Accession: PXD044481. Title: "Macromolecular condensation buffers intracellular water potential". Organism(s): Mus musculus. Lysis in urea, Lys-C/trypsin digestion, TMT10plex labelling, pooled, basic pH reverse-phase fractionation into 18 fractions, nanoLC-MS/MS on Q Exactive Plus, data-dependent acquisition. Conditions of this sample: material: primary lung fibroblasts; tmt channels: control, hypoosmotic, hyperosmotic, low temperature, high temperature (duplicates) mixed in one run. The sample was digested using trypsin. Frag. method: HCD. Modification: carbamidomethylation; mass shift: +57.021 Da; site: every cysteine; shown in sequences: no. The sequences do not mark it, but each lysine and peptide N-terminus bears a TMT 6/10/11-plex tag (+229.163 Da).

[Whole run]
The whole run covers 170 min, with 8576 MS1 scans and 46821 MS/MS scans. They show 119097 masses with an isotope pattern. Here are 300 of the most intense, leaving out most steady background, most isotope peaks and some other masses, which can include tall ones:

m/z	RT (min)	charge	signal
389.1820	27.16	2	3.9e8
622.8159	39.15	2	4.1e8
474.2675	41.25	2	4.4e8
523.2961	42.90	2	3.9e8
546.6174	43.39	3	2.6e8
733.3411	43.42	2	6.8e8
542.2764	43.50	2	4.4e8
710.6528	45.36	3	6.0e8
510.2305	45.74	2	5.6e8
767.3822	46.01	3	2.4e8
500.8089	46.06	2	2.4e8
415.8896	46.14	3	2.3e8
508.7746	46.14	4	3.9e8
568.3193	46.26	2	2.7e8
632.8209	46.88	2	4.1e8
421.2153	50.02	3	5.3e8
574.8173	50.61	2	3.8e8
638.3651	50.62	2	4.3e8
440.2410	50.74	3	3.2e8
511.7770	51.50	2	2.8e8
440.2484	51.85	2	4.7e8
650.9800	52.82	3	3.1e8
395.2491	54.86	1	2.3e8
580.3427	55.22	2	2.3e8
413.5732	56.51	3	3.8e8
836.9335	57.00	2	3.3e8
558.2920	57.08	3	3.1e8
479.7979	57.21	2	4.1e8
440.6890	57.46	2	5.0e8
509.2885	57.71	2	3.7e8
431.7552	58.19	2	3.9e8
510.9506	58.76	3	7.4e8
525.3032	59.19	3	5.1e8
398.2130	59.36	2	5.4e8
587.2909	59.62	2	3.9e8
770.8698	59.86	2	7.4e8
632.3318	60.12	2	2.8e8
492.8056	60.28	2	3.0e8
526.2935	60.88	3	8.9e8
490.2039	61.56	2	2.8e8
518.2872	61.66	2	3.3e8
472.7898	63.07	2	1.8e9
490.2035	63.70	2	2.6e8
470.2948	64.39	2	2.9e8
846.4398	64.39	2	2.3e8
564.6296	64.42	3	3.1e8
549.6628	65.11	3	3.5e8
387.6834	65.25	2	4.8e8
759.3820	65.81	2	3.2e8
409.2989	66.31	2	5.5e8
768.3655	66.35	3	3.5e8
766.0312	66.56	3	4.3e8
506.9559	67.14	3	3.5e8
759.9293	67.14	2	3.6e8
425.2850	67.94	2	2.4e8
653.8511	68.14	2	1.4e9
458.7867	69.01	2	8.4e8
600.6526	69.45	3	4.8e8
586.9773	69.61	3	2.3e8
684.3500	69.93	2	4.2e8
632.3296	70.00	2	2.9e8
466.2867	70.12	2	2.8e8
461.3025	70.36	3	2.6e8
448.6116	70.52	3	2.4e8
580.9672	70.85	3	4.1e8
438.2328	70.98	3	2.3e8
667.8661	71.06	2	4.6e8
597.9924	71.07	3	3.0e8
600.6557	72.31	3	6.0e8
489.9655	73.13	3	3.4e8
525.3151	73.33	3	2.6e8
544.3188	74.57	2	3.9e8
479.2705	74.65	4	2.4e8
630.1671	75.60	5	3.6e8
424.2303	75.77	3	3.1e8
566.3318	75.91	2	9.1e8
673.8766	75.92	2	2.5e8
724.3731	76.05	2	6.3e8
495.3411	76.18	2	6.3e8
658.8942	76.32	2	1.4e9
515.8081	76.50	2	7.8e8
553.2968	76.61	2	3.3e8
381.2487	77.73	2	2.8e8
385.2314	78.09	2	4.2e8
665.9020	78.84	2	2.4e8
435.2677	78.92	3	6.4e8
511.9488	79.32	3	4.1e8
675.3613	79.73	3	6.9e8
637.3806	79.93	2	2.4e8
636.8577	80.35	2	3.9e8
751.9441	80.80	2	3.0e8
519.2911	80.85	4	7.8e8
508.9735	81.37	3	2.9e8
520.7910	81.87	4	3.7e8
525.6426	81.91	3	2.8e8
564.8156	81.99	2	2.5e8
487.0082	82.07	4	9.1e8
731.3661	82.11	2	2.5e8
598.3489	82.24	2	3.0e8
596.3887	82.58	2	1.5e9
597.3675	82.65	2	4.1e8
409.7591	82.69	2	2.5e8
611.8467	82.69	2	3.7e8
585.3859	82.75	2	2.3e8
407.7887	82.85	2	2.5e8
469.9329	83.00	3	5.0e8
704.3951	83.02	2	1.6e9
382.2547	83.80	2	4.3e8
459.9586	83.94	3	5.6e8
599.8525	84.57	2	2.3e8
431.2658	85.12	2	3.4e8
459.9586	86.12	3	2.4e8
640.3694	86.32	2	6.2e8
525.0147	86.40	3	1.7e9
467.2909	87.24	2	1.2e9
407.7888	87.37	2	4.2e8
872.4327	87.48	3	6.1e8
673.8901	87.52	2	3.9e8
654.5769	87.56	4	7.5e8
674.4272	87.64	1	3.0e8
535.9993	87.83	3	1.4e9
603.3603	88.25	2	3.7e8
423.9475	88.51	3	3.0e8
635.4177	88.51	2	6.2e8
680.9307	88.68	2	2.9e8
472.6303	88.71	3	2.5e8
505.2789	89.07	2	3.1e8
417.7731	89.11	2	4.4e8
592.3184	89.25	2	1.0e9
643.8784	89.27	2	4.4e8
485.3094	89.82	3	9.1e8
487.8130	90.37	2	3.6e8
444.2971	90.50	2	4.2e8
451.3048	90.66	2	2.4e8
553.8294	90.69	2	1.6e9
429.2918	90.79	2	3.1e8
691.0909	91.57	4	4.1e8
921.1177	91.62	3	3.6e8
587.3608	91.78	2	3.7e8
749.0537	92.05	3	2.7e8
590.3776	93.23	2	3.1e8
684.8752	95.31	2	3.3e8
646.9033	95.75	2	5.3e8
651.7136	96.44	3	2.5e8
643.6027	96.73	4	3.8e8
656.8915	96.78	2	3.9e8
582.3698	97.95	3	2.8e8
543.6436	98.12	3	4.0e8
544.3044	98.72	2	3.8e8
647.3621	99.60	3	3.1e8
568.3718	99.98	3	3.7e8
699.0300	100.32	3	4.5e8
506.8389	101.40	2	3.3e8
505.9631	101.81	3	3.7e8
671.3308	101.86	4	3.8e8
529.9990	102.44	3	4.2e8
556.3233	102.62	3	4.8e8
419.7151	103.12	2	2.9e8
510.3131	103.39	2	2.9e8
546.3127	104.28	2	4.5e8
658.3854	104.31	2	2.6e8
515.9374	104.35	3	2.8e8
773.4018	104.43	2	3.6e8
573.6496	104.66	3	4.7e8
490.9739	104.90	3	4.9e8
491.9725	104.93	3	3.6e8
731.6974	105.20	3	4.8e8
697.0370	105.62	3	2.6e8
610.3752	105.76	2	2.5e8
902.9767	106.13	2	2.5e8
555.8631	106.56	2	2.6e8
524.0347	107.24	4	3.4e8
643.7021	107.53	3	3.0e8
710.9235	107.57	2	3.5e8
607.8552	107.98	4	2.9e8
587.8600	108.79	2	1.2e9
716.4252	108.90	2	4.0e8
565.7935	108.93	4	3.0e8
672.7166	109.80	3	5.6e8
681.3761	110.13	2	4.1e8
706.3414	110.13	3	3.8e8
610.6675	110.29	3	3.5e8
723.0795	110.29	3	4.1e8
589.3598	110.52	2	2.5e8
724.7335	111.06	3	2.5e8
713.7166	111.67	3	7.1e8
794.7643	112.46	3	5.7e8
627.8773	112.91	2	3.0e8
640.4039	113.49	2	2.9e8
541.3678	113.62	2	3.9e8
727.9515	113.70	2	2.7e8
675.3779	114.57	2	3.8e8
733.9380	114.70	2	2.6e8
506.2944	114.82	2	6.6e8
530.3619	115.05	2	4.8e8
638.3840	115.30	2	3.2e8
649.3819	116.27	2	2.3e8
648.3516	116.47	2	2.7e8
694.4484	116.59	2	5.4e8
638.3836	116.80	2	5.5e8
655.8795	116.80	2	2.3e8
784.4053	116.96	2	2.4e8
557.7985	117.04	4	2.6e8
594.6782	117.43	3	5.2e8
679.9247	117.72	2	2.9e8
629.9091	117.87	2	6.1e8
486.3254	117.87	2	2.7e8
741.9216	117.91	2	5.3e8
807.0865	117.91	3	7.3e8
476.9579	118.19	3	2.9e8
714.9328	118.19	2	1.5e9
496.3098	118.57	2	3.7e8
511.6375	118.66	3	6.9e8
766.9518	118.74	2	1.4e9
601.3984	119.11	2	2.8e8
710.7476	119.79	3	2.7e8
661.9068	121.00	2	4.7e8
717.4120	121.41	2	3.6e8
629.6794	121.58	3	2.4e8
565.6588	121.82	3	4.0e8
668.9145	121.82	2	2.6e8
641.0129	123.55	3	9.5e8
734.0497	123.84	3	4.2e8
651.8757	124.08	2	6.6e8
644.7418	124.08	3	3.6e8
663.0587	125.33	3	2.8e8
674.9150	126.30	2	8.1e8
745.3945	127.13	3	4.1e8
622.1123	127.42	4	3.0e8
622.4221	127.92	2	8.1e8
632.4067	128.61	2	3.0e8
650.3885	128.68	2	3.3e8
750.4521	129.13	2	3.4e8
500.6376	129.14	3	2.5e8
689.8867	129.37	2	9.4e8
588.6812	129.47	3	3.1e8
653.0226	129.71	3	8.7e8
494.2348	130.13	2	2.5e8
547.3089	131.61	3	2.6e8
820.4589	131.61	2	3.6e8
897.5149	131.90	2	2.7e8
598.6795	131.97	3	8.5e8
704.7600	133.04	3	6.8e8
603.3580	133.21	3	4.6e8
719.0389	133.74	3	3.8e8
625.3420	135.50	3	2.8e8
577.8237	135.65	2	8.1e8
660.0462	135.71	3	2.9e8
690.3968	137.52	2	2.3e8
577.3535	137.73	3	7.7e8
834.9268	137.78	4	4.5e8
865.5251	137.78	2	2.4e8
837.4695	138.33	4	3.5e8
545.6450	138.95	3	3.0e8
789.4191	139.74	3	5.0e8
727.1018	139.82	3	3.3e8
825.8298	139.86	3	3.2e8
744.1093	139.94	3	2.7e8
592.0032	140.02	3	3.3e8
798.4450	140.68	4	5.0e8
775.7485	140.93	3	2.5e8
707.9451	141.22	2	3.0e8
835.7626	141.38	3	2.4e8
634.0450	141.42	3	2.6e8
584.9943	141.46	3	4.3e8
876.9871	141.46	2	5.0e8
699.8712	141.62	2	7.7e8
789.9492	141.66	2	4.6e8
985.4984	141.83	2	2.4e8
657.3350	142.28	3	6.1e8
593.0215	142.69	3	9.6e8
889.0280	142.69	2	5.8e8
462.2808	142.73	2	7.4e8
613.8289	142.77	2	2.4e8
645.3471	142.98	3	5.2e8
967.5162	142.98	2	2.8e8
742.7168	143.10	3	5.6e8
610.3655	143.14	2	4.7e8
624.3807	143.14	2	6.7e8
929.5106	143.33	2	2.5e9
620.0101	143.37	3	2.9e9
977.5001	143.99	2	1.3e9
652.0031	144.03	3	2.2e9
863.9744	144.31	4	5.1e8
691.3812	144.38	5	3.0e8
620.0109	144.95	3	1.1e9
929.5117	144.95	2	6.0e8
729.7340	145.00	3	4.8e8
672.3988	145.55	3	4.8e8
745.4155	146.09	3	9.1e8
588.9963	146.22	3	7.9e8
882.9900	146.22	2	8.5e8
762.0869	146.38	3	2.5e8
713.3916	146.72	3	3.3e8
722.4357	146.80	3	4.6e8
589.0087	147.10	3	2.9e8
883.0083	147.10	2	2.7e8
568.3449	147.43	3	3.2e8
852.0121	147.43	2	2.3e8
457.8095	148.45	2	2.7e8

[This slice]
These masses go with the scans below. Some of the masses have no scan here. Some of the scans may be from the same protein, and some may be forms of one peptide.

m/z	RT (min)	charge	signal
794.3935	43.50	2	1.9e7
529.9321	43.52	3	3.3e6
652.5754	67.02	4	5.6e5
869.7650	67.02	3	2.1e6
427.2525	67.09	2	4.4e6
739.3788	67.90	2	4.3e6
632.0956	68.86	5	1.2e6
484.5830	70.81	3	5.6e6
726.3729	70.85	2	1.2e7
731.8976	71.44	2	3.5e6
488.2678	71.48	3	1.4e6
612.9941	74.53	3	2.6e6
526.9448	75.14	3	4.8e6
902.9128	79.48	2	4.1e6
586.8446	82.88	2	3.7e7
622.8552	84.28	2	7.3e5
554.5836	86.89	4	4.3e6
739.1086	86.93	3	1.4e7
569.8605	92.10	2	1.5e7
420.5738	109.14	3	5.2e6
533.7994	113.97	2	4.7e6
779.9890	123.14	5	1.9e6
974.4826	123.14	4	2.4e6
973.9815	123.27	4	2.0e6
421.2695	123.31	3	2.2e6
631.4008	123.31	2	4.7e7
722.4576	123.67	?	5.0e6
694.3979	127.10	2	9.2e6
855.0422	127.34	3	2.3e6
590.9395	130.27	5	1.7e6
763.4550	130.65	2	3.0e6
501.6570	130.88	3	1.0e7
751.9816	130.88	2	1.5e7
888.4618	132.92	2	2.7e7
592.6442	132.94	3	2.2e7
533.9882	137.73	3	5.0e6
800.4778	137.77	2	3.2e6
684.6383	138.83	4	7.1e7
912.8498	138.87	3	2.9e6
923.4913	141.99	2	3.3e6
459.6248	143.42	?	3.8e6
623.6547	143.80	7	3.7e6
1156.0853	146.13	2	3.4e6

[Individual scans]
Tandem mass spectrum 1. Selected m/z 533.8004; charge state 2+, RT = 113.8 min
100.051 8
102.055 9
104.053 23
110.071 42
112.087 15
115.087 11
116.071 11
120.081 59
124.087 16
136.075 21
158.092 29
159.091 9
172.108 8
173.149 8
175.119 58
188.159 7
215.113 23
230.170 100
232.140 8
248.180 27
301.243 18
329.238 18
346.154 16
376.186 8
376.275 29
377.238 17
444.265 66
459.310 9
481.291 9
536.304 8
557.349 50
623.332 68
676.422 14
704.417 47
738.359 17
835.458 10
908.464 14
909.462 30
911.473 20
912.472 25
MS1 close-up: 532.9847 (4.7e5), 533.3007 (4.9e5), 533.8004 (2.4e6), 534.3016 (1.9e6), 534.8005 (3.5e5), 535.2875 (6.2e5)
First choice: VDLFMGR
Certainty: confident
Marked peaks:
imm(M)	104.053
imm(R-NH3)	112.087
imm(F)	120.081
y1-NH3	158.092
y1	175.119
y2-NH3	215.113
whole tag	230.170
y2	232.140
a1	301.243
b1	329.238
y3-NH3	346.154
internal DLF	376.186
b2	444.265
b3	557.349
y5	623.332
a4	676.422
b4	704.417
y6	738.359
b5	835.458

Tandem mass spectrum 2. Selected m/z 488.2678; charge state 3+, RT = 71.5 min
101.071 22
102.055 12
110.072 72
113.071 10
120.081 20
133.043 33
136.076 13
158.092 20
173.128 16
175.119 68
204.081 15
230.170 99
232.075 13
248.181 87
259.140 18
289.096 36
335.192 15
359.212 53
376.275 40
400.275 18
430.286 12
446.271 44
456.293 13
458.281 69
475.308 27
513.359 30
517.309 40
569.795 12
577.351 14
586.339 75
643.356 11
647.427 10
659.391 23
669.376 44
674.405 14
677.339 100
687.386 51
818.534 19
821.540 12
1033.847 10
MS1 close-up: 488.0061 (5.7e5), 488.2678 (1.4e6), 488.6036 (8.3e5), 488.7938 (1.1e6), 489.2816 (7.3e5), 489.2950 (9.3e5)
First choice: EVQTVCAGLTR
Certainty: confident
Marked peaks:
imm(Q)	101.071
imm(E)	102.055
imm(C(cam))	133.043
y1-NH3	158.092
y1	175.119
internal CA-CO	204.081
whole tag	230.170
internal CA	232.075
y2-NH3	259.140
internal CAG	289.096
b1	359.212
a2	430.286
y4	446.271
b2	458.281
y5	517.309
b3	586.339
a4	659.391
b4-H2O	669.376
y6	677.339
b4	687.386

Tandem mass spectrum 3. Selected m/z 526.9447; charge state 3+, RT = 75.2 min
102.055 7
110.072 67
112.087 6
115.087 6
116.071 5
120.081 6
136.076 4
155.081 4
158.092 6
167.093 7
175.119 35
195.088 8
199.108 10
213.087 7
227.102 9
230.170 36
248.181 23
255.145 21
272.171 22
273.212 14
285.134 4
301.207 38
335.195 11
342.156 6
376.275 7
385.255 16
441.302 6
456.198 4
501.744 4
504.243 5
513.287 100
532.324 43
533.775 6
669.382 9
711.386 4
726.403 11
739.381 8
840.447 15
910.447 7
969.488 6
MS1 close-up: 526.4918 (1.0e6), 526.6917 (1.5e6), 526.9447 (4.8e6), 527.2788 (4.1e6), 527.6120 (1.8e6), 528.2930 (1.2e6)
First choice: APDPENGHFLPR
Certainty: confident
Marked peaks:
imm(E)	102.055
imm(H)	110.072
imm(R-NH3)	112.087
imm(F)	120.081
y1-NH3	158.092
internal GH-CO	167.093
y1	175.119
internal GH	195.088
internal PE-CO	199.108
internal PD	213.087
internal PE	227.102
whole tag	230.170
y2-NH3	255.145
y2	272.171
a1	273.212
internal HF	285.134
b1	301.207
y5²⁺	335.195
internal GHF	342.156
y3	385.255
internal NGHF	456.198
b3	513.287
y4	532.324
y9²⁺	533.775
y5	669.382
a5	711.386
y6	726.403
b5	739.381
y7	840.447
b7	910.447
y8	969.488

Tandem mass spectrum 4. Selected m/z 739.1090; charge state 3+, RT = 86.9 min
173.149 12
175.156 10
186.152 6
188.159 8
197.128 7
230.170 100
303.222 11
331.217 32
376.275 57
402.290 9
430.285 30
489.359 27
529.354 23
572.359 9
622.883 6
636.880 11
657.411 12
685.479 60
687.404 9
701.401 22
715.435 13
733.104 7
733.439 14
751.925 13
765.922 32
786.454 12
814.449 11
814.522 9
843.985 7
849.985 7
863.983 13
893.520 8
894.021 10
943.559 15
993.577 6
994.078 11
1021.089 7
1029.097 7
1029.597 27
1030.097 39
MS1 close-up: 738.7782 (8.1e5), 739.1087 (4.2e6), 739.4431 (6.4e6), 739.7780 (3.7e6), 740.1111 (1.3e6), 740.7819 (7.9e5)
First choice: TVVQEKEEEPVIK
Certainty: confident
Marked peaks:
internal PV	197.128
whole tag	230.170
a1	303.222
b1	331.217
y1	376.275
a2	402.290
b2	430.285
y2	489.359
b3	529.354
b6²⁺	572.359
b7²⁺	636.880
b4	657.411
y4	685.479
b8²⁺	701.401
y8²⁺	715.435
parent-H2O³⁺	733.104
parent-NH3³⁺	733.439
b9²⁺	765.922
b5	786.454
b10²⁺	814.449
y5	814.522
y10²⁺	843.985
b11²⁺	863.983
y11²⁺	893.520
y11²⁺ 13C	894.021
y6	943.559

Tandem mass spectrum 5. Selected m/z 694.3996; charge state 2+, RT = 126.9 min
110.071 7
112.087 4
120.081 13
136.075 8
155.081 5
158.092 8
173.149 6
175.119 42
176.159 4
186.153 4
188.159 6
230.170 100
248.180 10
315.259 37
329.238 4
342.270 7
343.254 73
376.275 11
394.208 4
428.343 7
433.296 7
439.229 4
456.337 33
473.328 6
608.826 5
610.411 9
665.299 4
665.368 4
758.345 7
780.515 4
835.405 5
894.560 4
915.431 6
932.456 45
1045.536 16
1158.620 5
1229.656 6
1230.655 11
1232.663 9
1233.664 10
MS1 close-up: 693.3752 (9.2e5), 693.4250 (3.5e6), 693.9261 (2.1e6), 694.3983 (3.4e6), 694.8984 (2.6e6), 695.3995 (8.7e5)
First choice: IIPGIGNFGDR
Certainty: confident
Marked peaks:
imm(R-NH3)	112.087
imm(F)	120.081
internal PG	155.081
y1-NH3	158.092
y1	175.119
whole tag	230.170
a1	315.259
b1	343.254
a2	428.343
internal PGIGN	439.229
b2	456.337
b4	610.411
y6	665.299
b6	780.515
y8	835.405
b7	894.560
y9-NH3	915.431
y9	932.456
y10	1045.536

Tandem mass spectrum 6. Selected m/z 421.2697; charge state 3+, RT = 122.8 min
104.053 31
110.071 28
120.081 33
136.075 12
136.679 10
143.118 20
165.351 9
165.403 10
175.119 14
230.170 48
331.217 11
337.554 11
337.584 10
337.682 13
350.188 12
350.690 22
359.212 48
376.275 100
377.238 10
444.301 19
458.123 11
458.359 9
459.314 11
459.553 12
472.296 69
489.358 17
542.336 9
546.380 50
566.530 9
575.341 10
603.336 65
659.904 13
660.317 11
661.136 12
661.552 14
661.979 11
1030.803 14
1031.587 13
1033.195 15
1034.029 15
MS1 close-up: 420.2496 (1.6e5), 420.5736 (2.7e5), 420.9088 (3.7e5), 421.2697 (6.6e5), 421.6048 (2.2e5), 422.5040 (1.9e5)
First choice: EIMLGLK
Certainty: confident
Marked peaks:
imm(M)	104.053
whole tag	230.170
a1	331.217
b1	359.212
y1	376.275
a2	444.301
b2	472.296
y2	489.358
y3	546.380
a3	575.341
b3	603.336

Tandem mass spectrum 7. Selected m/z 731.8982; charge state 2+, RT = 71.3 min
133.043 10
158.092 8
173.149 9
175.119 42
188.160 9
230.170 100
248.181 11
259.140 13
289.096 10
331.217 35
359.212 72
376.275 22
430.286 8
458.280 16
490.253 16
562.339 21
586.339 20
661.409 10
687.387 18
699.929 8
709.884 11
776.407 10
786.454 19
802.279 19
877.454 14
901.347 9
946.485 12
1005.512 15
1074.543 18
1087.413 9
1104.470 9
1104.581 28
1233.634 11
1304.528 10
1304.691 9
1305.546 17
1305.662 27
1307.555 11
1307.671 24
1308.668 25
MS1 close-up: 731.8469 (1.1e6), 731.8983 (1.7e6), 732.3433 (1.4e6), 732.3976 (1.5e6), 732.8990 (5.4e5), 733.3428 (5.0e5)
Same neutral mass as scan 2, at another charge and at about the same time. Recurring here: scan 2's b1, b2, b3, b4 and y1.
First choice: EVQTVCAGLTR
Certainty: confident
Marked peaks:
imm(C(cam))	133.043
y1-NH3	158.092
y1	175.119
whole tag	230.170
y2-NH3	259.140
internal CAG	289.096
a1	331.217
b1	359.212
a2	430.286
b2	458.280
b3	586.339
b4	687.387
y7	776.407
b5	786.454
y8	877.454
b6	946.485
y9	1005.512
b8	1074.543
y10	1104.581

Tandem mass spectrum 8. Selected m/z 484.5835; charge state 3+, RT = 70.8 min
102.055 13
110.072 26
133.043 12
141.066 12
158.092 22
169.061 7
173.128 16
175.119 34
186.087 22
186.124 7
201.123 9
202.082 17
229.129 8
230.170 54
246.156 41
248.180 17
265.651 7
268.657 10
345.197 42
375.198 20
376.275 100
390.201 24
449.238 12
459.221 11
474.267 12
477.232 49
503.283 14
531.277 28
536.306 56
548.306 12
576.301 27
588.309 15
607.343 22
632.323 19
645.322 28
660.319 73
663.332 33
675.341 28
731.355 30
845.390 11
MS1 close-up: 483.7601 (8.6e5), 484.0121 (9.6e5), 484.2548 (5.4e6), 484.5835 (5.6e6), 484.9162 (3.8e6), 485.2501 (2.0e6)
First choice: DWEANACK
Certainty: confident
Marked peaks:
imm(E)	102.055
imm(C(cam))	133.043
internal AN-CO	158.092
internal AN	186.087
whole tag	230.170
y2²⁺	268.657
b1	345.197
y1	376.275
a2	503.283
b2	531.277
y2	536.306
y3	607.343
a3	632.323
b3	660.319
b4	731.355
b5	845.390
Likely also present: CSVSLSNVEAR/3 at m/z 484.25, with y1 175.119, y2 246.156, y3 375.198, y4 474.267, b2 477.232, b3 576.301, y5 588.309, b4 663.332, y6 675.341

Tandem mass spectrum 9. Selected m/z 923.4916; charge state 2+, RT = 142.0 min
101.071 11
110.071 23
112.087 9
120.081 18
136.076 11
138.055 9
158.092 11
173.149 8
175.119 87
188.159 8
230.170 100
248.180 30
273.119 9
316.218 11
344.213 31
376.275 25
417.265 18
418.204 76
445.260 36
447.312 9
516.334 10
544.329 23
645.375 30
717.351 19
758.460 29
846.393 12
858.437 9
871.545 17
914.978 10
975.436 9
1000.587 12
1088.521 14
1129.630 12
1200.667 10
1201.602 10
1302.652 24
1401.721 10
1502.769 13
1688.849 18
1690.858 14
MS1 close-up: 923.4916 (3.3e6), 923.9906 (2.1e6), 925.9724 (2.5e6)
First choice: NTVTLLEEALDQDR
Certainty: confident
Marked peaks:
imm(Q)	101.071
imm(R-NH3)	112.087
y1-NH3	158.092
y1	175.119
whole tag	230.170
y2-NH3	273.119
a1	316.218
b1	344.213
a2	417.265
y3	418.204
b2	445.260
a3	516.334
b3	544.329
b4	645.375
y6	717.351
b5	758.460
y7	846.393
b6	871.545
parent-NH3²⁺	914.978
y8	975.436
b7	1000.587
y9	1088.521
b8	1129.630
b9	1200.667
y10	1201.602
y11	1302.652
y12	1401.721
y13	1502.769

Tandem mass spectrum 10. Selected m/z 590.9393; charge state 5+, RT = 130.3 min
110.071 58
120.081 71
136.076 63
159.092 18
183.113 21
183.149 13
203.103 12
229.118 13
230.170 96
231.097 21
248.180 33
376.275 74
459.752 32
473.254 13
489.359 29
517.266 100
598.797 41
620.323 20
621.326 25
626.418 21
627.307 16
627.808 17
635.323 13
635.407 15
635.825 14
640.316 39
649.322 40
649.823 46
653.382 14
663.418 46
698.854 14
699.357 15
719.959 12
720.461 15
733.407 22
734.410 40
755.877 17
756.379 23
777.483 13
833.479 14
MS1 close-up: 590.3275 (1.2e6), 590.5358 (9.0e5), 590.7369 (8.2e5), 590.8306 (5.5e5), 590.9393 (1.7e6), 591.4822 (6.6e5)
First choice: GRVNFDDYTVNLGGLKDHIK at M+2
Certainty: confident
Marked peaks:
imm(H)	110.071
imm(F)	120.081
imm(Y)	136.076
whole tag	230.170
y1	376.275
b6²⁺	459.752
y2	489.359
b7²⁺	517.266
b8²⁺	598.797
y3	626.418
b9-H2O²⁺	640.316
b9²⁺	649.322
b9²⁺ 13C	649.823
y8²⁺	663.418
b10²⁺	698.854
b10²⁺ 13C	699.357
y9²⁺	719.959
y9²⁺ 13C	720.461
b11²⁺	755.877
b11²⁺ 13C	756.379

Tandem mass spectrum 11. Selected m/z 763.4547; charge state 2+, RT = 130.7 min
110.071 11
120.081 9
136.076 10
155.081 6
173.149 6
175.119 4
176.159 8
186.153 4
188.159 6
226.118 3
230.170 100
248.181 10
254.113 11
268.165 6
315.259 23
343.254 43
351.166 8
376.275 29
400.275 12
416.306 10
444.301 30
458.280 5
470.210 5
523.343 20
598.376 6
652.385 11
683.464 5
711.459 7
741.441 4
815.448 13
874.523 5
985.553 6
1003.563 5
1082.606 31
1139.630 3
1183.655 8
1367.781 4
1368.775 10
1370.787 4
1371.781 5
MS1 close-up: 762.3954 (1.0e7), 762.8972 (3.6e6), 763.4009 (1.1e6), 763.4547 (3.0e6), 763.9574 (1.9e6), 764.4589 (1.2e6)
First choice: LTPGLYEFK
Certainty: confident
Marked peaks:
imm(F)	120.081
imm(Y)	136.076
internal PG	155.081
whole tag	230.170
internal PGL	268.165
a1	315.259
b1	343.254
y1	376.275
a2	416.306
b2	444.301
y2	523.343
b4	598.376
y3	652.385
a5	683.464
b5	711.459
y4	815.448
b6	874.523
y6	985.553
b7	1003.563
y7	1082.606
y8	1183.655

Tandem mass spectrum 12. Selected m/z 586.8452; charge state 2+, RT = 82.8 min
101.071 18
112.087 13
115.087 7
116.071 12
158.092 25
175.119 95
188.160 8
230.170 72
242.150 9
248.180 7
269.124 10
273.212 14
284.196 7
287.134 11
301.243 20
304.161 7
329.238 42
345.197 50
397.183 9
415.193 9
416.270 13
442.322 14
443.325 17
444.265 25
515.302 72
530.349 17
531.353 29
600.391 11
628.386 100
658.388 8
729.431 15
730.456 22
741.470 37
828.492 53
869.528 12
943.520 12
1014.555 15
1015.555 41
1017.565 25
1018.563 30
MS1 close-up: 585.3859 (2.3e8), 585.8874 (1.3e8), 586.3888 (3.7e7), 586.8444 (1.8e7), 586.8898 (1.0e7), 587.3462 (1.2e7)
First choice: DVALLQER
Certainty: tentative
Could also be: DVAILQER [tentative]
Leucine and isoleucine cannot be told apart here.
Marked peaks (best match):
imm(Q)	101.071
imm(R-NH3)	112.087
y1-NH3	158.092
y1	175.119
whole tag	230.170
internal LQ	242.150
internal VAL	284.196
y2-NH3	287.134
y2	304.161
b1	345.197
y3-NH3	415.193
a2	416.270
b2	444.265
b3	515.302
a4	600.391
b4	628.386
y5	658.388
y6	729.431
b5	741.470
y7	828.492
b6	869.528

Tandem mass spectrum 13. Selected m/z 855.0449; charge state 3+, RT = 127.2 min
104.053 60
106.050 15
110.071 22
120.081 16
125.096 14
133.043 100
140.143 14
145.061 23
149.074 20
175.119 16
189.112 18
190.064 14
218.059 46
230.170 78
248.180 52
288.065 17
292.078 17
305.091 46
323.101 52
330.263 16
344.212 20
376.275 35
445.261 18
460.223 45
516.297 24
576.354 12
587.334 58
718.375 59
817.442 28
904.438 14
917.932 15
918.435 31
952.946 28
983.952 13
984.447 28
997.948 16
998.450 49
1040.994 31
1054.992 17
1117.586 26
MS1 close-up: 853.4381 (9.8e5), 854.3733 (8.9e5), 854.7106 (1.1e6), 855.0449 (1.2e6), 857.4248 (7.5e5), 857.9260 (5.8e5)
First choice: NTAAMVCSLENREECLMCGS at M+2
Certainty: confident
Marked peaks:
imm(M)	104.053
y1	106.050
imm(C(cam))	133.043
y2-H2O	145.061
whole tag	230.170
y3-H2O	305.091
y3	323.101
b1	344.212
b2	445.261
internal VCSL	460.223
b3	516.297
b4	587.334
b5	718.375
b6	817.442
b14²⁺	917.932
b14²⁺ 13C	918.435
b15²⁺	997.948
b15²⁺ 13C	998.450

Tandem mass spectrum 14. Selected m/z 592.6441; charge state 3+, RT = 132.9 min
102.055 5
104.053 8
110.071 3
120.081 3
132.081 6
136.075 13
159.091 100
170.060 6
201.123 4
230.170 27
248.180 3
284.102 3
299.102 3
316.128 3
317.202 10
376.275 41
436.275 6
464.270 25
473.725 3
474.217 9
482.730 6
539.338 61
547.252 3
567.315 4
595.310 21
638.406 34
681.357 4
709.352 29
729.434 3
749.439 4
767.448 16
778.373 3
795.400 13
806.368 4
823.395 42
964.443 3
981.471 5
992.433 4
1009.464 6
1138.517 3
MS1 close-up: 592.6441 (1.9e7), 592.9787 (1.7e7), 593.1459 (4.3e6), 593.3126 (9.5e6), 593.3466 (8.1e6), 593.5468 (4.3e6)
First choice: SFMNNWEVYK
Certainty: confident
Marked peaks:
imm(E)	102.055
imm(M)	104.053
imm(F)	120.081
imm(Y)	136.075
imm(W)	159.091
whole tag	230.170
internal WE	316.128
b1	317.202
y1	376.275
a2	436.275
b2	464.270
y2	539.338
a3	567.315
b3	595.310
y3	638.406
a4	681.357
b4	709.352
y4-H2O	749.439
y4	767.448
a5	795.400
b5-NH3	806.368
b5	823.395
b7	1138.517

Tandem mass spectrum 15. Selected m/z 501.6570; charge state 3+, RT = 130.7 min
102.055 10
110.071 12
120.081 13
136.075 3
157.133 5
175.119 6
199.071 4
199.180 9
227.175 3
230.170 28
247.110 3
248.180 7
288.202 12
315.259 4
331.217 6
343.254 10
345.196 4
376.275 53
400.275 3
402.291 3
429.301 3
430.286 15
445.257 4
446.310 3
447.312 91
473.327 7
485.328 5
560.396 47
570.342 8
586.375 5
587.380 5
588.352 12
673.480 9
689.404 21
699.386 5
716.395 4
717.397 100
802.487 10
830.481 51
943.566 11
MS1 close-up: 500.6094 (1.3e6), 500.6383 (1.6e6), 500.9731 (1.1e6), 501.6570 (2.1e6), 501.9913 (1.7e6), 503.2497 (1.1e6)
First choice: LGTSELLLAK
Certainty: confident
Marked peaks:
imm(E)	102.055
internal LL-CO	199.180
internal LL	227.175
whole tag	230.170
a1	315.259
b1	343.254
y1	376.275
b2	400.275
y2-H2O	429.301
y2-NH3	430.286
y2	447.312
a3	473.327
y3	560.396
b4-H2O	570.342
b4	588.352
y4	673.480
a5	689.404
b5-H2O	699.386
b5	717.397
a6	802.487
b6	830.481
b7	943.566

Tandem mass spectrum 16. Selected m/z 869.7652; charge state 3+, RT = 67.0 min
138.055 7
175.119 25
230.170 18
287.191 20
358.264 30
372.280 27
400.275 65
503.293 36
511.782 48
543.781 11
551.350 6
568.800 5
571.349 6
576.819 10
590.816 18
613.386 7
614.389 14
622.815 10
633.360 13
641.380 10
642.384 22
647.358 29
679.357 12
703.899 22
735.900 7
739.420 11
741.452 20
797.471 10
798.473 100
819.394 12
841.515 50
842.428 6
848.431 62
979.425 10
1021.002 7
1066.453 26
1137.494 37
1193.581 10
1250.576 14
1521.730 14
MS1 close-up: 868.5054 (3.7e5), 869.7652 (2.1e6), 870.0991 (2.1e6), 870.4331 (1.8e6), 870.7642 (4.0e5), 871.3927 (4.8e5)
First choice: M(+15.99)VRPNQDGTLIASCSNDQTVR
Certainty: fairly confident
Marked peaks:
y1	175.119
whole tag	230.170
y4	503.293
b7²⁺	543.781
b9²⁺	622.815
b10²⁺	679.357
b11²⁺	735.900
y7	819.394
parent-CH4SO³⁺	848.431
y8	979.425
y9	1066.453
y10	1137.494
y11	1250.576
y14	1521.730

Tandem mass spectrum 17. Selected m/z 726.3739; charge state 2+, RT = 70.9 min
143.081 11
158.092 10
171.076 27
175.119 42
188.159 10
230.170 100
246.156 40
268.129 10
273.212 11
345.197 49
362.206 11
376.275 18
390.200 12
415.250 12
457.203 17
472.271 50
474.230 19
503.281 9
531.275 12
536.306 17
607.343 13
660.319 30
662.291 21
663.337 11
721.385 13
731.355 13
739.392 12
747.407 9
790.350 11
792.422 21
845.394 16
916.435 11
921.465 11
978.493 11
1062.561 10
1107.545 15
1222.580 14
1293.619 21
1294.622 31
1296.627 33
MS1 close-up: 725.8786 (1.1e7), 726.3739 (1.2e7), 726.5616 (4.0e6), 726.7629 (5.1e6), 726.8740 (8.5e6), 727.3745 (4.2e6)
The same neutral mass as scan 8, at another charge and at about the same time. Shared peaks include scan 8's b1, b2, b3, b4, b5, y1, y2 and y3.
First choice: DWEANACK
Certainty: confident
Marked peaks:
whole tag	230.170
b1	345.197
y1	376.275
a2	503.281
b2	531.275
y2	536.306
y3	607.343
b3	660.319
y4	721.385
b4	731.355
y5	792.422
b5	845.394
b6	916.435
y6	921.465
y7	1107.545

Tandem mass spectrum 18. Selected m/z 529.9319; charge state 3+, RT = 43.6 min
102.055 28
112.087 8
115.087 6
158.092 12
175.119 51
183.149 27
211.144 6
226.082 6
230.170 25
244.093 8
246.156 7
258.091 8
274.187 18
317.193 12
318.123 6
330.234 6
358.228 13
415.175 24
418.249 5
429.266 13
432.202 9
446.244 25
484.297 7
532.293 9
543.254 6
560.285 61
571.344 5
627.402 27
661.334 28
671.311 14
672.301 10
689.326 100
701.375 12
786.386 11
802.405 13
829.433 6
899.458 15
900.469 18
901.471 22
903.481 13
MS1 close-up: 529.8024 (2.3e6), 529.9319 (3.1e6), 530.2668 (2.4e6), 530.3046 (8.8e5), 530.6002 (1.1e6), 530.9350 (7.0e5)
First choice: SENEPIENEAAR
Certainty: confident
Marked peaks:
imm(E)	102.055
imm(R-NH3)	112.087
y1-NH3	158.092
y1	175.119
internal PI-CO	183.149
internal PI	211.144
internal EN-H2O	226.082
whole tag	230.170
internal EN	244.093
y2	246.156
y3	317.193
a2	418.249
b2	446.244
a3	532.293
b3	560.285
a4	661.334
b4-NH3	672.301
b4	689.326
b5	786.386
y7	802.405

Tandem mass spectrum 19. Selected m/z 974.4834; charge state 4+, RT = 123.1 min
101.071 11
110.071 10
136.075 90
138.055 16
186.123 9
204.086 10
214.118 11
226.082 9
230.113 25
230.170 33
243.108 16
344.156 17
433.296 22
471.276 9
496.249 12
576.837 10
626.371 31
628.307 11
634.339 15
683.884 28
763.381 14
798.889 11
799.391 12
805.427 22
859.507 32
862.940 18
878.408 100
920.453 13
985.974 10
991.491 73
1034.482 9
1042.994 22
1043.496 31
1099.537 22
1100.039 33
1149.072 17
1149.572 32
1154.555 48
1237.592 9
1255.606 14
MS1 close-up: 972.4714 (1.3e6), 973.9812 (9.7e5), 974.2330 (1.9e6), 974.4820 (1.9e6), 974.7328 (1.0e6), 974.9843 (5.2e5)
First choice: GPSYEDLYTQNVVINMDDQDDVHRPSLEGK at M+2
Certainty: confident
Marked peaks:
imm(Q)	101.071
imm(H)	110.071
imm(Y)	136.075
internal NV-CO	186.123
internal NV	214.118
internal TQ	230.113
whole tag	230.170
internal QN	243.108
internal TQN	344.156
y2	433.296
b3	471.276
y8²⁺	576.837
y9²⁺	626.371
b4	634.339
y10²⁺	683.884
b5	763.381
y12²⁺	805.427
y6	859.507
y13²⁺	862.940
b6	878.408
y14²⁺	920.453
y15²⁺	985.974
b7	991.491
y16-NH3²⁺	1034.482
y16²⁺	1042.994
y16²⁺ 13C	1043.496
y17²⁺	1099.537
y17²⁺ 13C	1100.039
y18²⁺	1149.072
y18²⁺ 13C	1149.572
b8	1154.555
b9-H2O	1237.592
b9	1255.606

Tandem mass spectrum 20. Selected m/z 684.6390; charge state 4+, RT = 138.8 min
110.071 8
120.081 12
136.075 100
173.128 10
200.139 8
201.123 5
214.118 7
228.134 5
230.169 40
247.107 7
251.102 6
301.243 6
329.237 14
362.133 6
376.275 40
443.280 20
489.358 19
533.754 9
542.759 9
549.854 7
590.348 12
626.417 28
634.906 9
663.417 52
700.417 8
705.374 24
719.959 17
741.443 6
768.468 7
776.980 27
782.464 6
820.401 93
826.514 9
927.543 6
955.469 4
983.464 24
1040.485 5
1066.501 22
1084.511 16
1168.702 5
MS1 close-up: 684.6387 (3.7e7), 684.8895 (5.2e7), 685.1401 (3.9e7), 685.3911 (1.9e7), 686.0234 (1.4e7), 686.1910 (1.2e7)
First choice: VNFDDYTVNLGGLKDHIK
Certainty: confident
Marked peaks:
imm(H)	110.071
imm(F)	120.081
imm(Y)	136.075
internal TV-CO	173.128
internal NL-CO	200.139
internal TV	201.123
internal VN	214.118
internal NL	228.134
whole tag	230.169
a1	301.243
b1	329.237
y1	376.275
b2	443.280
y2	489.358
y5²⁺	549.854
b3	590.348
y3	626.417
y7²⁺	634.906
y8²⁺	663.417
b4	705.374
y9²⁺	719.959
y4	741.443
y10-NH3²⁺	768.468
y10²⁺	776.980
b5	820.401
y11²⁺	826.514
a6	955.469
b6	983.464
b7-H2O	1066.501
b7	1084.511

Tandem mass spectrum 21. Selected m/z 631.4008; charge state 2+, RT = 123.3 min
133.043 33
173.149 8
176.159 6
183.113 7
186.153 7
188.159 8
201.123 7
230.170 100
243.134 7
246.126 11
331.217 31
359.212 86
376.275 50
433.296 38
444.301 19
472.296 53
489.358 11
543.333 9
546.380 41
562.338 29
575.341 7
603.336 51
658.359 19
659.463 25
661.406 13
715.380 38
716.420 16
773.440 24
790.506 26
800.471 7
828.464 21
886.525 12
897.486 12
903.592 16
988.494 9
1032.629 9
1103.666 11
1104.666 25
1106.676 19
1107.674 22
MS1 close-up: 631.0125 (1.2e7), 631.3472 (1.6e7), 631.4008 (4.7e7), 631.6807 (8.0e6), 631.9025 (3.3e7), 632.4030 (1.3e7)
The same neutral mass as scan 6, in a different charge state. The peaks in common include that scan's b1, b2, b3, y1, y2 and y3.
First choice: EIMLGLK
Certainty: confident
Marked peaks:
whole tag	230.170
a1	331.217
b1	359.212
y1	376.275
a2	444.301
b2	472.296
y2	489.358
y3	546.380
a3	575.341
b3	603.336
y4	659.463
b4	716.420
b5	773.440
y5	790.506
b6	886.525
y6	903.592
Likely also present: EIADGLCLEVEGK/3 at m/z 631.01, with y2 433.296, b3 543.333, y3 562.338, b4 658.359, y4 661.406, b5 715.380, b6 828.464, b7 988.494

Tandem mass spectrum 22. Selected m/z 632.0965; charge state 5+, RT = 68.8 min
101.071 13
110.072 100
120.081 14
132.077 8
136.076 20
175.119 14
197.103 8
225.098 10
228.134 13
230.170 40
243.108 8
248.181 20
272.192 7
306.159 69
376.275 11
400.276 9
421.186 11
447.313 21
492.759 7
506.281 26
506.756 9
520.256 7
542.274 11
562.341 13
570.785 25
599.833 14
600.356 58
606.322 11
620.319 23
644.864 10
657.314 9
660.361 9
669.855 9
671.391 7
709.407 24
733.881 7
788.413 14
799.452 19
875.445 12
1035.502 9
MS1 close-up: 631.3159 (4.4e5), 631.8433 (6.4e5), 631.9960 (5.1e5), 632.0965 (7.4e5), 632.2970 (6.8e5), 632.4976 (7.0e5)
First choice: FEPGQSHAGVVQYSHNQM(+15.99)QEHVDMR
Certainty: confident
Marked peaks:
imm(Q)	101.071
imm(H)	110.072
imm(F)	120.081
imm(Y)	136.076
y1	175.119
internal SH-CO	197.103
internal SH	225.098
internal VQ	228.134
whole tag	230.170
internal NQ	243.108
y2	306.159
y3	421.186
b2	506.281
b7²⁺	506.756
y4	520.256
b8²⁺	542.274
b9²⁺	570.785
b10²⁺	620.319
y5	657.314
b4	660.361
b11²⁺	669.855
b12²⁺	733.881
b5	788.413
b6	875.445

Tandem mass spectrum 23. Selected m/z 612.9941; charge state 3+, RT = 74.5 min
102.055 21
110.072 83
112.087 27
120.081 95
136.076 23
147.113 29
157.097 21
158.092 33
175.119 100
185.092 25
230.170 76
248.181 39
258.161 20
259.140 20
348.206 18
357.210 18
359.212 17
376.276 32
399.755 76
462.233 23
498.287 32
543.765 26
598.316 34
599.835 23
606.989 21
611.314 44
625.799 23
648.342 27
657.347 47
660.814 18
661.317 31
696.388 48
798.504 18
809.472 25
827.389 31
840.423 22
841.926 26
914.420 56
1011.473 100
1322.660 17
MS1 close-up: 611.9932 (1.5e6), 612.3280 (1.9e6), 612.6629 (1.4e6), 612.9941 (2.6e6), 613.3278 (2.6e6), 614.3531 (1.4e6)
First choice: ERPTLPSSESFTTR
Certainty: confident
Marked peaks:
imm(E)	102.055
imm(R-NH3)	112.087
imm(F)	120.081
internal PS-CO	157.097
y1-NH3	158.092
y1	175.119
internal PS	185.092
whole tag	230.170
b2²⁺	258.161
y2-NH3	259.140
b4-H2O²⁺	348.206
b4²⁺	357.210
b1	359.212
b2-NH3	498.287
parent-H2O³⁺	606.989
y5	611.314
b10-H2O²⁺	648.342
b10²⁺	657.347
b4-NH3	696.388
b5-NH3	809.472
y7	827.389
y8	914.420
y9	1011.473
y12	1322.660

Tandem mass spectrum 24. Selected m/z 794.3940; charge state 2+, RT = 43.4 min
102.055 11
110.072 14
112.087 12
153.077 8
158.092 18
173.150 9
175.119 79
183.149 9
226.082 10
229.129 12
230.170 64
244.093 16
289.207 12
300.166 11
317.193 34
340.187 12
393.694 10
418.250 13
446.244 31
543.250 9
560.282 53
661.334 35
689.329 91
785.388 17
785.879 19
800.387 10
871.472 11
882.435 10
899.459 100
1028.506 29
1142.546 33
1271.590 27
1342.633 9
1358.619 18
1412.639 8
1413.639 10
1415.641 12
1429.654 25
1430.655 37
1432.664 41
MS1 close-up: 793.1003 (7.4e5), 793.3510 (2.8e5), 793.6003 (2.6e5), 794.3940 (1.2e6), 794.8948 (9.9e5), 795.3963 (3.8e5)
The same neutral mass as scan 18, at another charge and at about the same time. The peaks in common include scan 18's b2, b3, b4, y1 and y3.
First choice: SENEPIENEAAR
Certainty: confident
Marked peaks:
imm(E)	102.055
imm(R-NH3)	112.087
y1-NH3	158.092
y1	175.119
internal EN-H2O	226.082
y2-NH3	229.129
whole tag	230.170
internal EN	244.093
a1	289.207
y3-NH3	300.166
y3	317.193
internal EPI	340.187
a2	418.250
b2	446.244
y5-NH3	543.250
b3	560.282
a4	661.334
b4	689.329
parent-H2O²⁺	785.388
parent-NH3²⁺	785.879
a6	871.472
b6-NH3	882.435
b6	899.459
b7	1028.506
b8	1142.546
b9	1271.590
b10	1342.633

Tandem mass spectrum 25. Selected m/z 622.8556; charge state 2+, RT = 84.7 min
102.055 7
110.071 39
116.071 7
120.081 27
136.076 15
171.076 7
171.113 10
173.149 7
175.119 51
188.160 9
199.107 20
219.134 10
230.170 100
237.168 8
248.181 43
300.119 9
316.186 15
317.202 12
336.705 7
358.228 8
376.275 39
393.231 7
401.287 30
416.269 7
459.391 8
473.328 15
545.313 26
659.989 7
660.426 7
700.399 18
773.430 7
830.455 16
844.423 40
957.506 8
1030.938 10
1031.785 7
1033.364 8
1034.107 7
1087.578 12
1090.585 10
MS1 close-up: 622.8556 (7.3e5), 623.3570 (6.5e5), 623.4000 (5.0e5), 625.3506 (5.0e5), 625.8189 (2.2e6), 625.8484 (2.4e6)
First choice: SVEPSDLIR
Certainty: fairly confident
Marked peaks:
imm(E)	102.055
y1	175.119
whole tag	230.170
internal PSD	300.119
b1	317.202
y3	401.287
b2	416.269
b3	545.313
y6	700.399
b6	844.423
b7	957.506

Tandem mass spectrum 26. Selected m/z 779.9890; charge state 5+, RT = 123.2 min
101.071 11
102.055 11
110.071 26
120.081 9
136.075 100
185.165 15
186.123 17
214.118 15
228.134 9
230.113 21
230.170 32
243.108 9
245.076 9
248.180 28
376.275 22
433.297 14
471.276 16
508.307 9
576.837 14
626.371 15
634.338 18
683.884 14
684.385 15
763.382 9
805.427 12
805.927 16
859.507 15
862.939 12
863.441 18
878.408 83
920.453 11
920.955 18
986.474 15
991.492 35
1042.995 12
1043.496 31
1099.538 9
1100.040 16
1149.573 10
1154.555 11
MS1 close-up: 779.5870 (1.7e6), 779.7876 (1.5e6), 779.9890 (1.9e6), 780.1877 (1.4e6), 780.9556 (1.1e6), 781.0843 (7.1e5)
First choice: GPSYEDLYTQNVVINMDDQDDVHRPSLEGK at M+3
Certainty: fairly confident
Marked peaks:
imm(Q)	101.071
imm(E)	102.055
imm(H)	110.071
imm(Y)	136.075
internal NV-CO	186.123
internal NV	214.118
internal IN	228.134
internal TQ	230.113
whole tag	230.170
internal QN	243.108
internal ED	245.076
y1	376.275
y2	433.297
b3	471.276
y7²⁺	508.307
y8²⁺	576.837
y9²⁺	626.371
b4	634.338
y10²⁺	683.884
y10²⁺ 13C	684.385
b5	763.382
y12²⁺	805.427
y12²⁺ 13C	805.927
y6	859.507
y13²⁺	862.939
y13²⁺ 13C	863.441
b6	878.408
y14²⁺	920.453
y14²⁺ 13C	920.955
b7	991.492
y16²⁺	1042.995
y16²⁺ 13C	1043.496
y17²⁺	1099.538
y17²⁺ 13C	1100.040
b8	1154.555

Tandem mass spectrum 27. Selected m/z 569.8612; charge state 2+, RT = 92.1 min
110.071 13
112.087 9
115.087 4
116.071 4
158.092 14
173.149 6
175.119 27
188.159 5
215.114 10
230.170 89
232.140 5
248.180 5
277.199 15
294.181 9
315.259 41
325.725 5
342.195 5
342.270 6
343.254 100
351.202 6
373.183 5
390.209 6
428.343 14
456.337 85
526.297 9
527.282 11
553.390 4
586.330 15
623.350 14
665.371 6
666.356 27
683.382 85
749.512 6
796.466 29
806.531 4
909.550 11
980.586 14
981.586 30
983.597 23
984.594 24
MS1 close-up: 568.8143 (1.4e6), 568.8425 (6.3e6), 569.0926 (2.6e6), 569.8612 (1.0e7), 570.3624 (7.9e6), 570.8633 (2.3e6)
First choice: LLPPVGTGR
Certainty: confident
Marked peaks:
imm(R-NH3)	112.087
y1-NH3	158.092
y1	175.119
y2-NH3	215.114
whole tag	230.170
y2	232.140
internal PPV	294.181
a1	315.259
y7²⁺	342.195
b1	343.254
internal PPVG	351.202
y4-NH3	373.183
y4	390.209
a2	428.343
b2	456.337
b3	553.390
y6	586.330
y7-H2O	665.371
y7-NH3	666.356
y7	683.382
b5	749.512
y8	796.466
b6	806.531

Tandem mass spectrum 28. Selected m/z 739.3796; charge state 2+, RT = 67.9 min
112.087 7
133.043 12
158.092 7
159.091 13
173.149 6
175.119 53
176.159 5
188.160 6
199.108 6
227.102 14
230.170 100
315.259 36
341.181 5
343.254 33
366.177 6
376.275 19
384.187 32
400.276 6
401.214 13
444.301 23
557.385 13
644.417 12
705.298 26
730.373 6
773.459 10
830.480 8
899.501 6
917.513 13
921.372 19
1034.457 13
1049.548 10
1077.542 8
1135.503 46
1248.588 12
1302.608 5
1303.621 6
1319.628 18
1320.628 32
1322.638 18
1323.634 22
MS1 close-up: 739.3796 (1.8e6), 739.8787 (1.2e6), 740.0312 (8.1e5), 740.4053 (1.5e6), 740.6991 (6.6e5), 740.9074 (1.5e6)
First choice: ITISEGSCPER
Certainty: confident
Marked peaks:
imm(R-NH3)	112.087
imm(C(cam))	133.043
y1-NH3	158.092
y1	175.119
internal PE-CO	199.108
internal PE	227.102
whole tag	230.170
a1	315.259
b1	343.254
y3-NH3	384.187
y3	401.214
b2	444.301
b3	557.385
b4	644.417
y6	705.298
parent-H2O²⁺	730.373
b5	773.459
b6	830.480
b7-H2O	899.501
b7	917.513
y8	921.372
y9	1034.457
a8	1049.548
b8	1077.542
y10	1135.503

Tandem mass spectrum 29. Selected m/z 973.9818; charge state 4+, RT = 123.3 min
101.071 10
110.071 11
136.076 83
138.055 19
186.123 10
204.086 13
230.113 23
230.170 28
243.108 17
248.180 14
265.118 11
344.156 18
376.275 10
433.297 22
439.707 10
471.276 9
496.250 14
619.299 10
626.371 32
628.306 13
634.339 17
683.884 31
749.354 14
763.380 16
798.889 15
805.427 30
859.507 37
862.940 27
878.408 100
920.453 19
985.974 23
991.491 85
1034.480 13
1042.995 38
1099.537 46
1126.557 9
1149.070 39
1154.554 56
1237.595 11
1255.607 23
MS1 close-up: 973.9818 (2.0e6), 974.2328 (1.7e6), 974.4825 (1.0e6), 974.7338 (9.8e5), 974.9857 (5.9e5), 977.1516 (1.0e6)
First choice: GPSYEDLYTQNVVINMDDQDDVHRPSLEGK
Certainty: confident
Marked peaks:
imm(Q)	101.071
imm(H)	110.071
imm(Y)	136.076
internal TQ	230.113
whole tag	230.170
internal QN	243.108
internal YT	265.118
internal TQN	344.156
y1	376.275
y2	433.297
b3	471.276
y9²⁺	626.371
b4	634.339
y10²⁺	683.884
b5	763.380
y12²⁺	805.427
y6	859.507
y13²⁺	862.940
b6	878.408
y14²⁺	920.453
y15²⁺	985.974
b7	991.491
y16-NH3²⁺	1034.480
y16²⁺	1042.995
y17²⁺	1099.537
a8	1126.557
y18²⁺	1149.070
b8	1154.554
b9-H2O	1237.595
b9	1255.607

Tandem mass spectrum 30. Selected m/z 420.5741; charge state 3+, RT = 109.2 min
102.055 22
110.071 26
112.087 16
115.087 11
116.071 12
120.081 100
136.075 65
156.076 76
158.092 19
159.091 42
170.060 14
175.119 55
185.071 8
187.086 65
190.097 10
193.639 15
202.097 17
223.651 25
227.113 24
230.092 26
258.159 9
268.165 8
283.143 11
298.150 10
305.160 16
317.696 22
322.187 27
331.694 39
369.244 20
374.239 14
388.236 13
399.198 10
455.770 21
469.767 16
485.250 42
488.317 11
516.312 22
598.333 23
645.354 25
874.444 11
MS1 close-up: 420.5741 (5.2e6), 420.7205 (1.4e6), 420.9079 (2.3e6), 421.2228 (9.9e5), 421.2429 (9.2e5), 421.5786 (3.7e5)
First choice: RFELYFR
Certainty: confident
Marked peaks:
imm(E)	102.055
imm(R-NH3)	112.087
imm(F)	120.081
imm(Y)	136.075
y1-NH3	158.092
y1	175.119
b1²⁺	193.639
y2-NH3	305.160
y2	322.187
b3²⁺	331.694
b4²⁺	388.236
b5²⁺	469.767
y3	485.250
b2-NH3	516.312
y4	598.333
b3-NH3	645.354
y6	874.444

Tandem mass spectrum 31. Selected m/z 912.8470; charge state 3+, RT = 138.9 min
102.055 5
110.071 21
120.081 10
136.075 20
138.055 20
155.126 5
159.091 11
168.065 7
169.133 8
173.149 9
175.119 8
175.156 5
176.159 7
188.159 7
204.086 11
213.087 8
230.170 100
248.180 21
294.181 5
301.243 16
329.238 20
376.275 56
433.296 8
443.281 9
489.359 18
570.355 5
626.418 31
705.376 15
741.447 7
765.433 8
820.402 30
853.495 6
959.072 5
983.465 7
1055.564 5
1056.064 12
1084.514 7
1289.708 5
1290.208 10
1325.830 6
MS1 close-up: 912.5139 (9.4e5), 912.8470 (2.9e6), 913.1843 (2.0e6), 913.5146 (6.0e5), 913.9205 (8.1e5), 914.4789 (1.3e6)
First choice: VNFDDYTVNLGGLKDHIK at M+1
Certainty: fairly confident
Could also be: VNFDDYTVN(+0.98)LGGLKDHIK [doubtful]
A deamidated peptide is hard to tell from a heavier isotope of the unmodified one.
Marked peaks (best match):
imm(H)	110.071
imm(F)	120.081
imm(Y)	136.075
whole tag	230.170
a1	301.243
b1	329.238
y1	376.275
b2	443.281
y2	489.359
y3	626.418
b4	705.376
y4	741.447
b5	820.402
b6	983.465
b15²⁺	1055.564
b15²⁺ 13C	1056.064
b7	1084.514
y8	1325.830

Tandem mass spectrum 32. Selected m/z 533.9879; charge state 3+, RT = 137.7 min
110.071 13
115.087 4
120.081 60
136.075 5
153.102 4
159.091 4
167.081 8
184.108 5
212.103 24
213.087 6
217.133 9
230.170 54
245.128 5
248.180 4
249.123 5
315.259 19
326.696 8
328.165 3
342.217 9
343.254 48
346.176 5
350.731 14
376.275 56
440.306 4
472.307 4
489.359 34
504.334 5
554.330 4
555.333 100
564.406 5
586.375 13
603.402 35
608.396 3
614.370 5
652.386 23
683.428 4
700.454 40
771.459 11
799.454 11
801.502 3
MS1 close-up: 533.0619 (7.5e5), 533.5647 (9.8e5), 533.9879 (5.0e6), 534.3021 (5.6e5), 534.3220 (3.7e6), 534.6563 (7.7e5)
First choice: LPDPFTPNLK
Certainty: confident
Marked peaks:
imm(F)	120.081
internal PN-CO	184.108
internal PN	212.103
internal PD	213.087
internal PF-CO	217.133
whole tag	230.170
internal PF	245.128
internal FT	249.123
a1	315.259
internal PFT-H2O	328.165
y4-NH3²⁺	342.217
b1	343.254
internal PFT	346.176
y4²⁺	350.731
y1	376.275
b2	440.306
y2	489.359
b3	555.333
y3-NH3	586.375
y3	603.402
b4	652.386
y4-NH3	683.428
y4	700.454
a5	771.459
b5	799.454
y5	801.502

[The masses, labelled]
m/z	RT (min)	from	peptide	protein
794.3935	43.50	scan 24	SENEPIENEAAR	Suclg2
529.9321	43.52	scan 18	SENEPIENEAAR	Suclg2
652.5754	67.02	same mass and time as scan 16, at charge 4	M(+15.99)VRPNQDGTLIASCSNDQTVR	Pafah1b1
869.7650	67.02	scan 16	M(+15.99)VRPNQDGTLIASCSNDQTVR	Pafah1b1
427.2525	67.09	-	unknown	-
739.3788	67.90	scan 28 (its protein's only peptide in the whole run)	ITISEGSCPER	Pcbp4 (rests on one peptide)
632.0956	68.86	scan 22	FEPGQSHAGVVQYSHNQM(+15.99)QEHVDMR	Col6a1
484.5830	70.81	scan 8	DWEANACK	Gfpt1
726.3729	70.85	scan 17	DWEANACK	Gfpt1
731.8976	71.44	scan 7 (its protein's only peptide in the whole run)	EVQTVCAGLTR	Rsbn1 (rests on one peptide)
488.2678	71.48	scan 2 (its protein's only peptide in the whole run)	EVQTVCAGLTR	Rsbn1 (rests on one peptide)
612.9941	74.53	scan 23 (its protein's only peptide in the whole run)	ERPTLPSSESFTTR	Ncoa2 (rests on one peptide)
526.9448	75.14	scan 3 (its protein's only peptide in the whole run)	APDPENGHFLPR	Pheta2 (rests on one peptide)
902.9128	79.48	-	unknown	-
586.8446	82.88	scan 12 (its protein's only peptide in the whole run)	DVALLQER (I or L uncertain)	Maged1 (rests on one peptide)
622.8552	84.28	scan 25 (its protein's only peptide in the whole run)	SVEPSDLIR	Alms1 (rests on one peptide)
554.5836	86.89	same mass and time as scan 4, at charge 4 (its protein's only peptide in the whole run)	TVVQEKEEEPVIK	Atg2b (rests on one peptide)
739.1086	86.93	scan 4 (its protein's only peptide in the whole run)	TVVQEKEEEPVIK	Atg2b (rests on one peptide)
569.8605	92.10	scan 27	LLPPVGTGR	Uckl1
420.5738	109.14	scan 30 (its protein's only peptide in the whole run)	RFELYFR	Mcm7 (rests on one peptide)
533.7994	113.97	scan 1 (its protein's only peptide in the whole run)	VDLFMGR	Met (rests on one peptide)
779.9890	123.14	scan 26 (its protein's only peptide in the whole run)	GPSYEDLYTQNVVINMDDQDDVHRPSLEGK at M+3	Gtf2e1 (rests on one peptide)
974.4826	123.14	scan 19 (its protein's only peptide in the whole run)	GPSYEDLYTQNVVINMDDQDDVHRPSLEGK at M+2	Gtf2e1 (rests on one peptide)
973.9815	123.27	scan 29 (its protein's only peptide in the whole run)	GPSYEDLYTQNVVINMDDQDDVHRPSLEGK	Gtf2e1 (rests on one peptide)
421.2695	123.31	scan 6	EIMLGLK	Gfpt1
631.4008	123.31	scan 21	EIMLGLK	Gfpt1
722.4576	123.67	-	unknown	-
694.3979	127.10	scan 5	IIPGIGNFGDR	Uckl1
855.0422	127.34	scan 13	NTAAMVCSLENREECLMCGS at M+2	Rrm1
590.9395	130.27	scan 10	GRVNFDDYTVNLGGLKDHIK at M+2	Gfpt1
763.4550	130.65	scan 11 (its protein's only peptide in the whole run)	LTPGLYEFK	Kiaa0319l (rests on one peptide)
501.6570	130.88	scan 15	LGTSELLLAK	Asap1 (or a close relative)
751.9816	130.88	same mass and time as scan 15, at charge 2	LGTSELLLAK	Asap1 (or a close relative)
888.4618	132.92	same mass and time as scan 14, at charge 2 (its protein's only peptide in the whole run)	SFMNNWEVYK	Pfkm (rests on one peptide)
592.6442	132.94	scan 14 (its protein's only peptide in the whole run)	SFMNNWEVYK	Pfkm (rests on one peptide)
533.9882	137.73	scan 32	LPDPFTPNLK	Cnot1
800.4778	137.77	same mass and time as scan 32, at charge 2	LPDPFTPNLK	Cnot1
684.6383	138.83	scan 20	VNFDDYTVNLGGLKDHIK	Gfpt1
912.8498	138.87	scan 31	VNFDDYTVNLGGLKDHIK at M+1	Gfpt1
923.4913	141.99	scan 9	NTVTLLEEALDQDR	Asap1
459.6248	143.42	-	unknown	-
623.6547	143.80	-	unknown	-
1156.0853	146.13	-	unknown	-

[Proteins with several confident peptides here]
- Scans 5 and 27: 2 peptides of Uridine-cytidine kinase-like 1 (Uckl1, Q91YL3). These scans cover residues 47-55 and 518-528 of its 548 residues.
- Scans 6, 8, 10, 17, 20, 21 and 31: 4 peptides of Glutamine--fructose-6-phosphate aminotransferase [isomerizing] 1 (Gfpt1, P47856). These scans cover residues 49-56, 358-377 and 521-527 of its 697 residues.
- Scans 9 and 15: 2 peptides of Arf-GAP with SH3 domain, ANK repeat and PH domain-containing protein 1 (Asap1, Q9QWY8). These scans cover residues 55-68 and 514-523 of its 1147 residues. 1 of the peptides could also come from a close relative.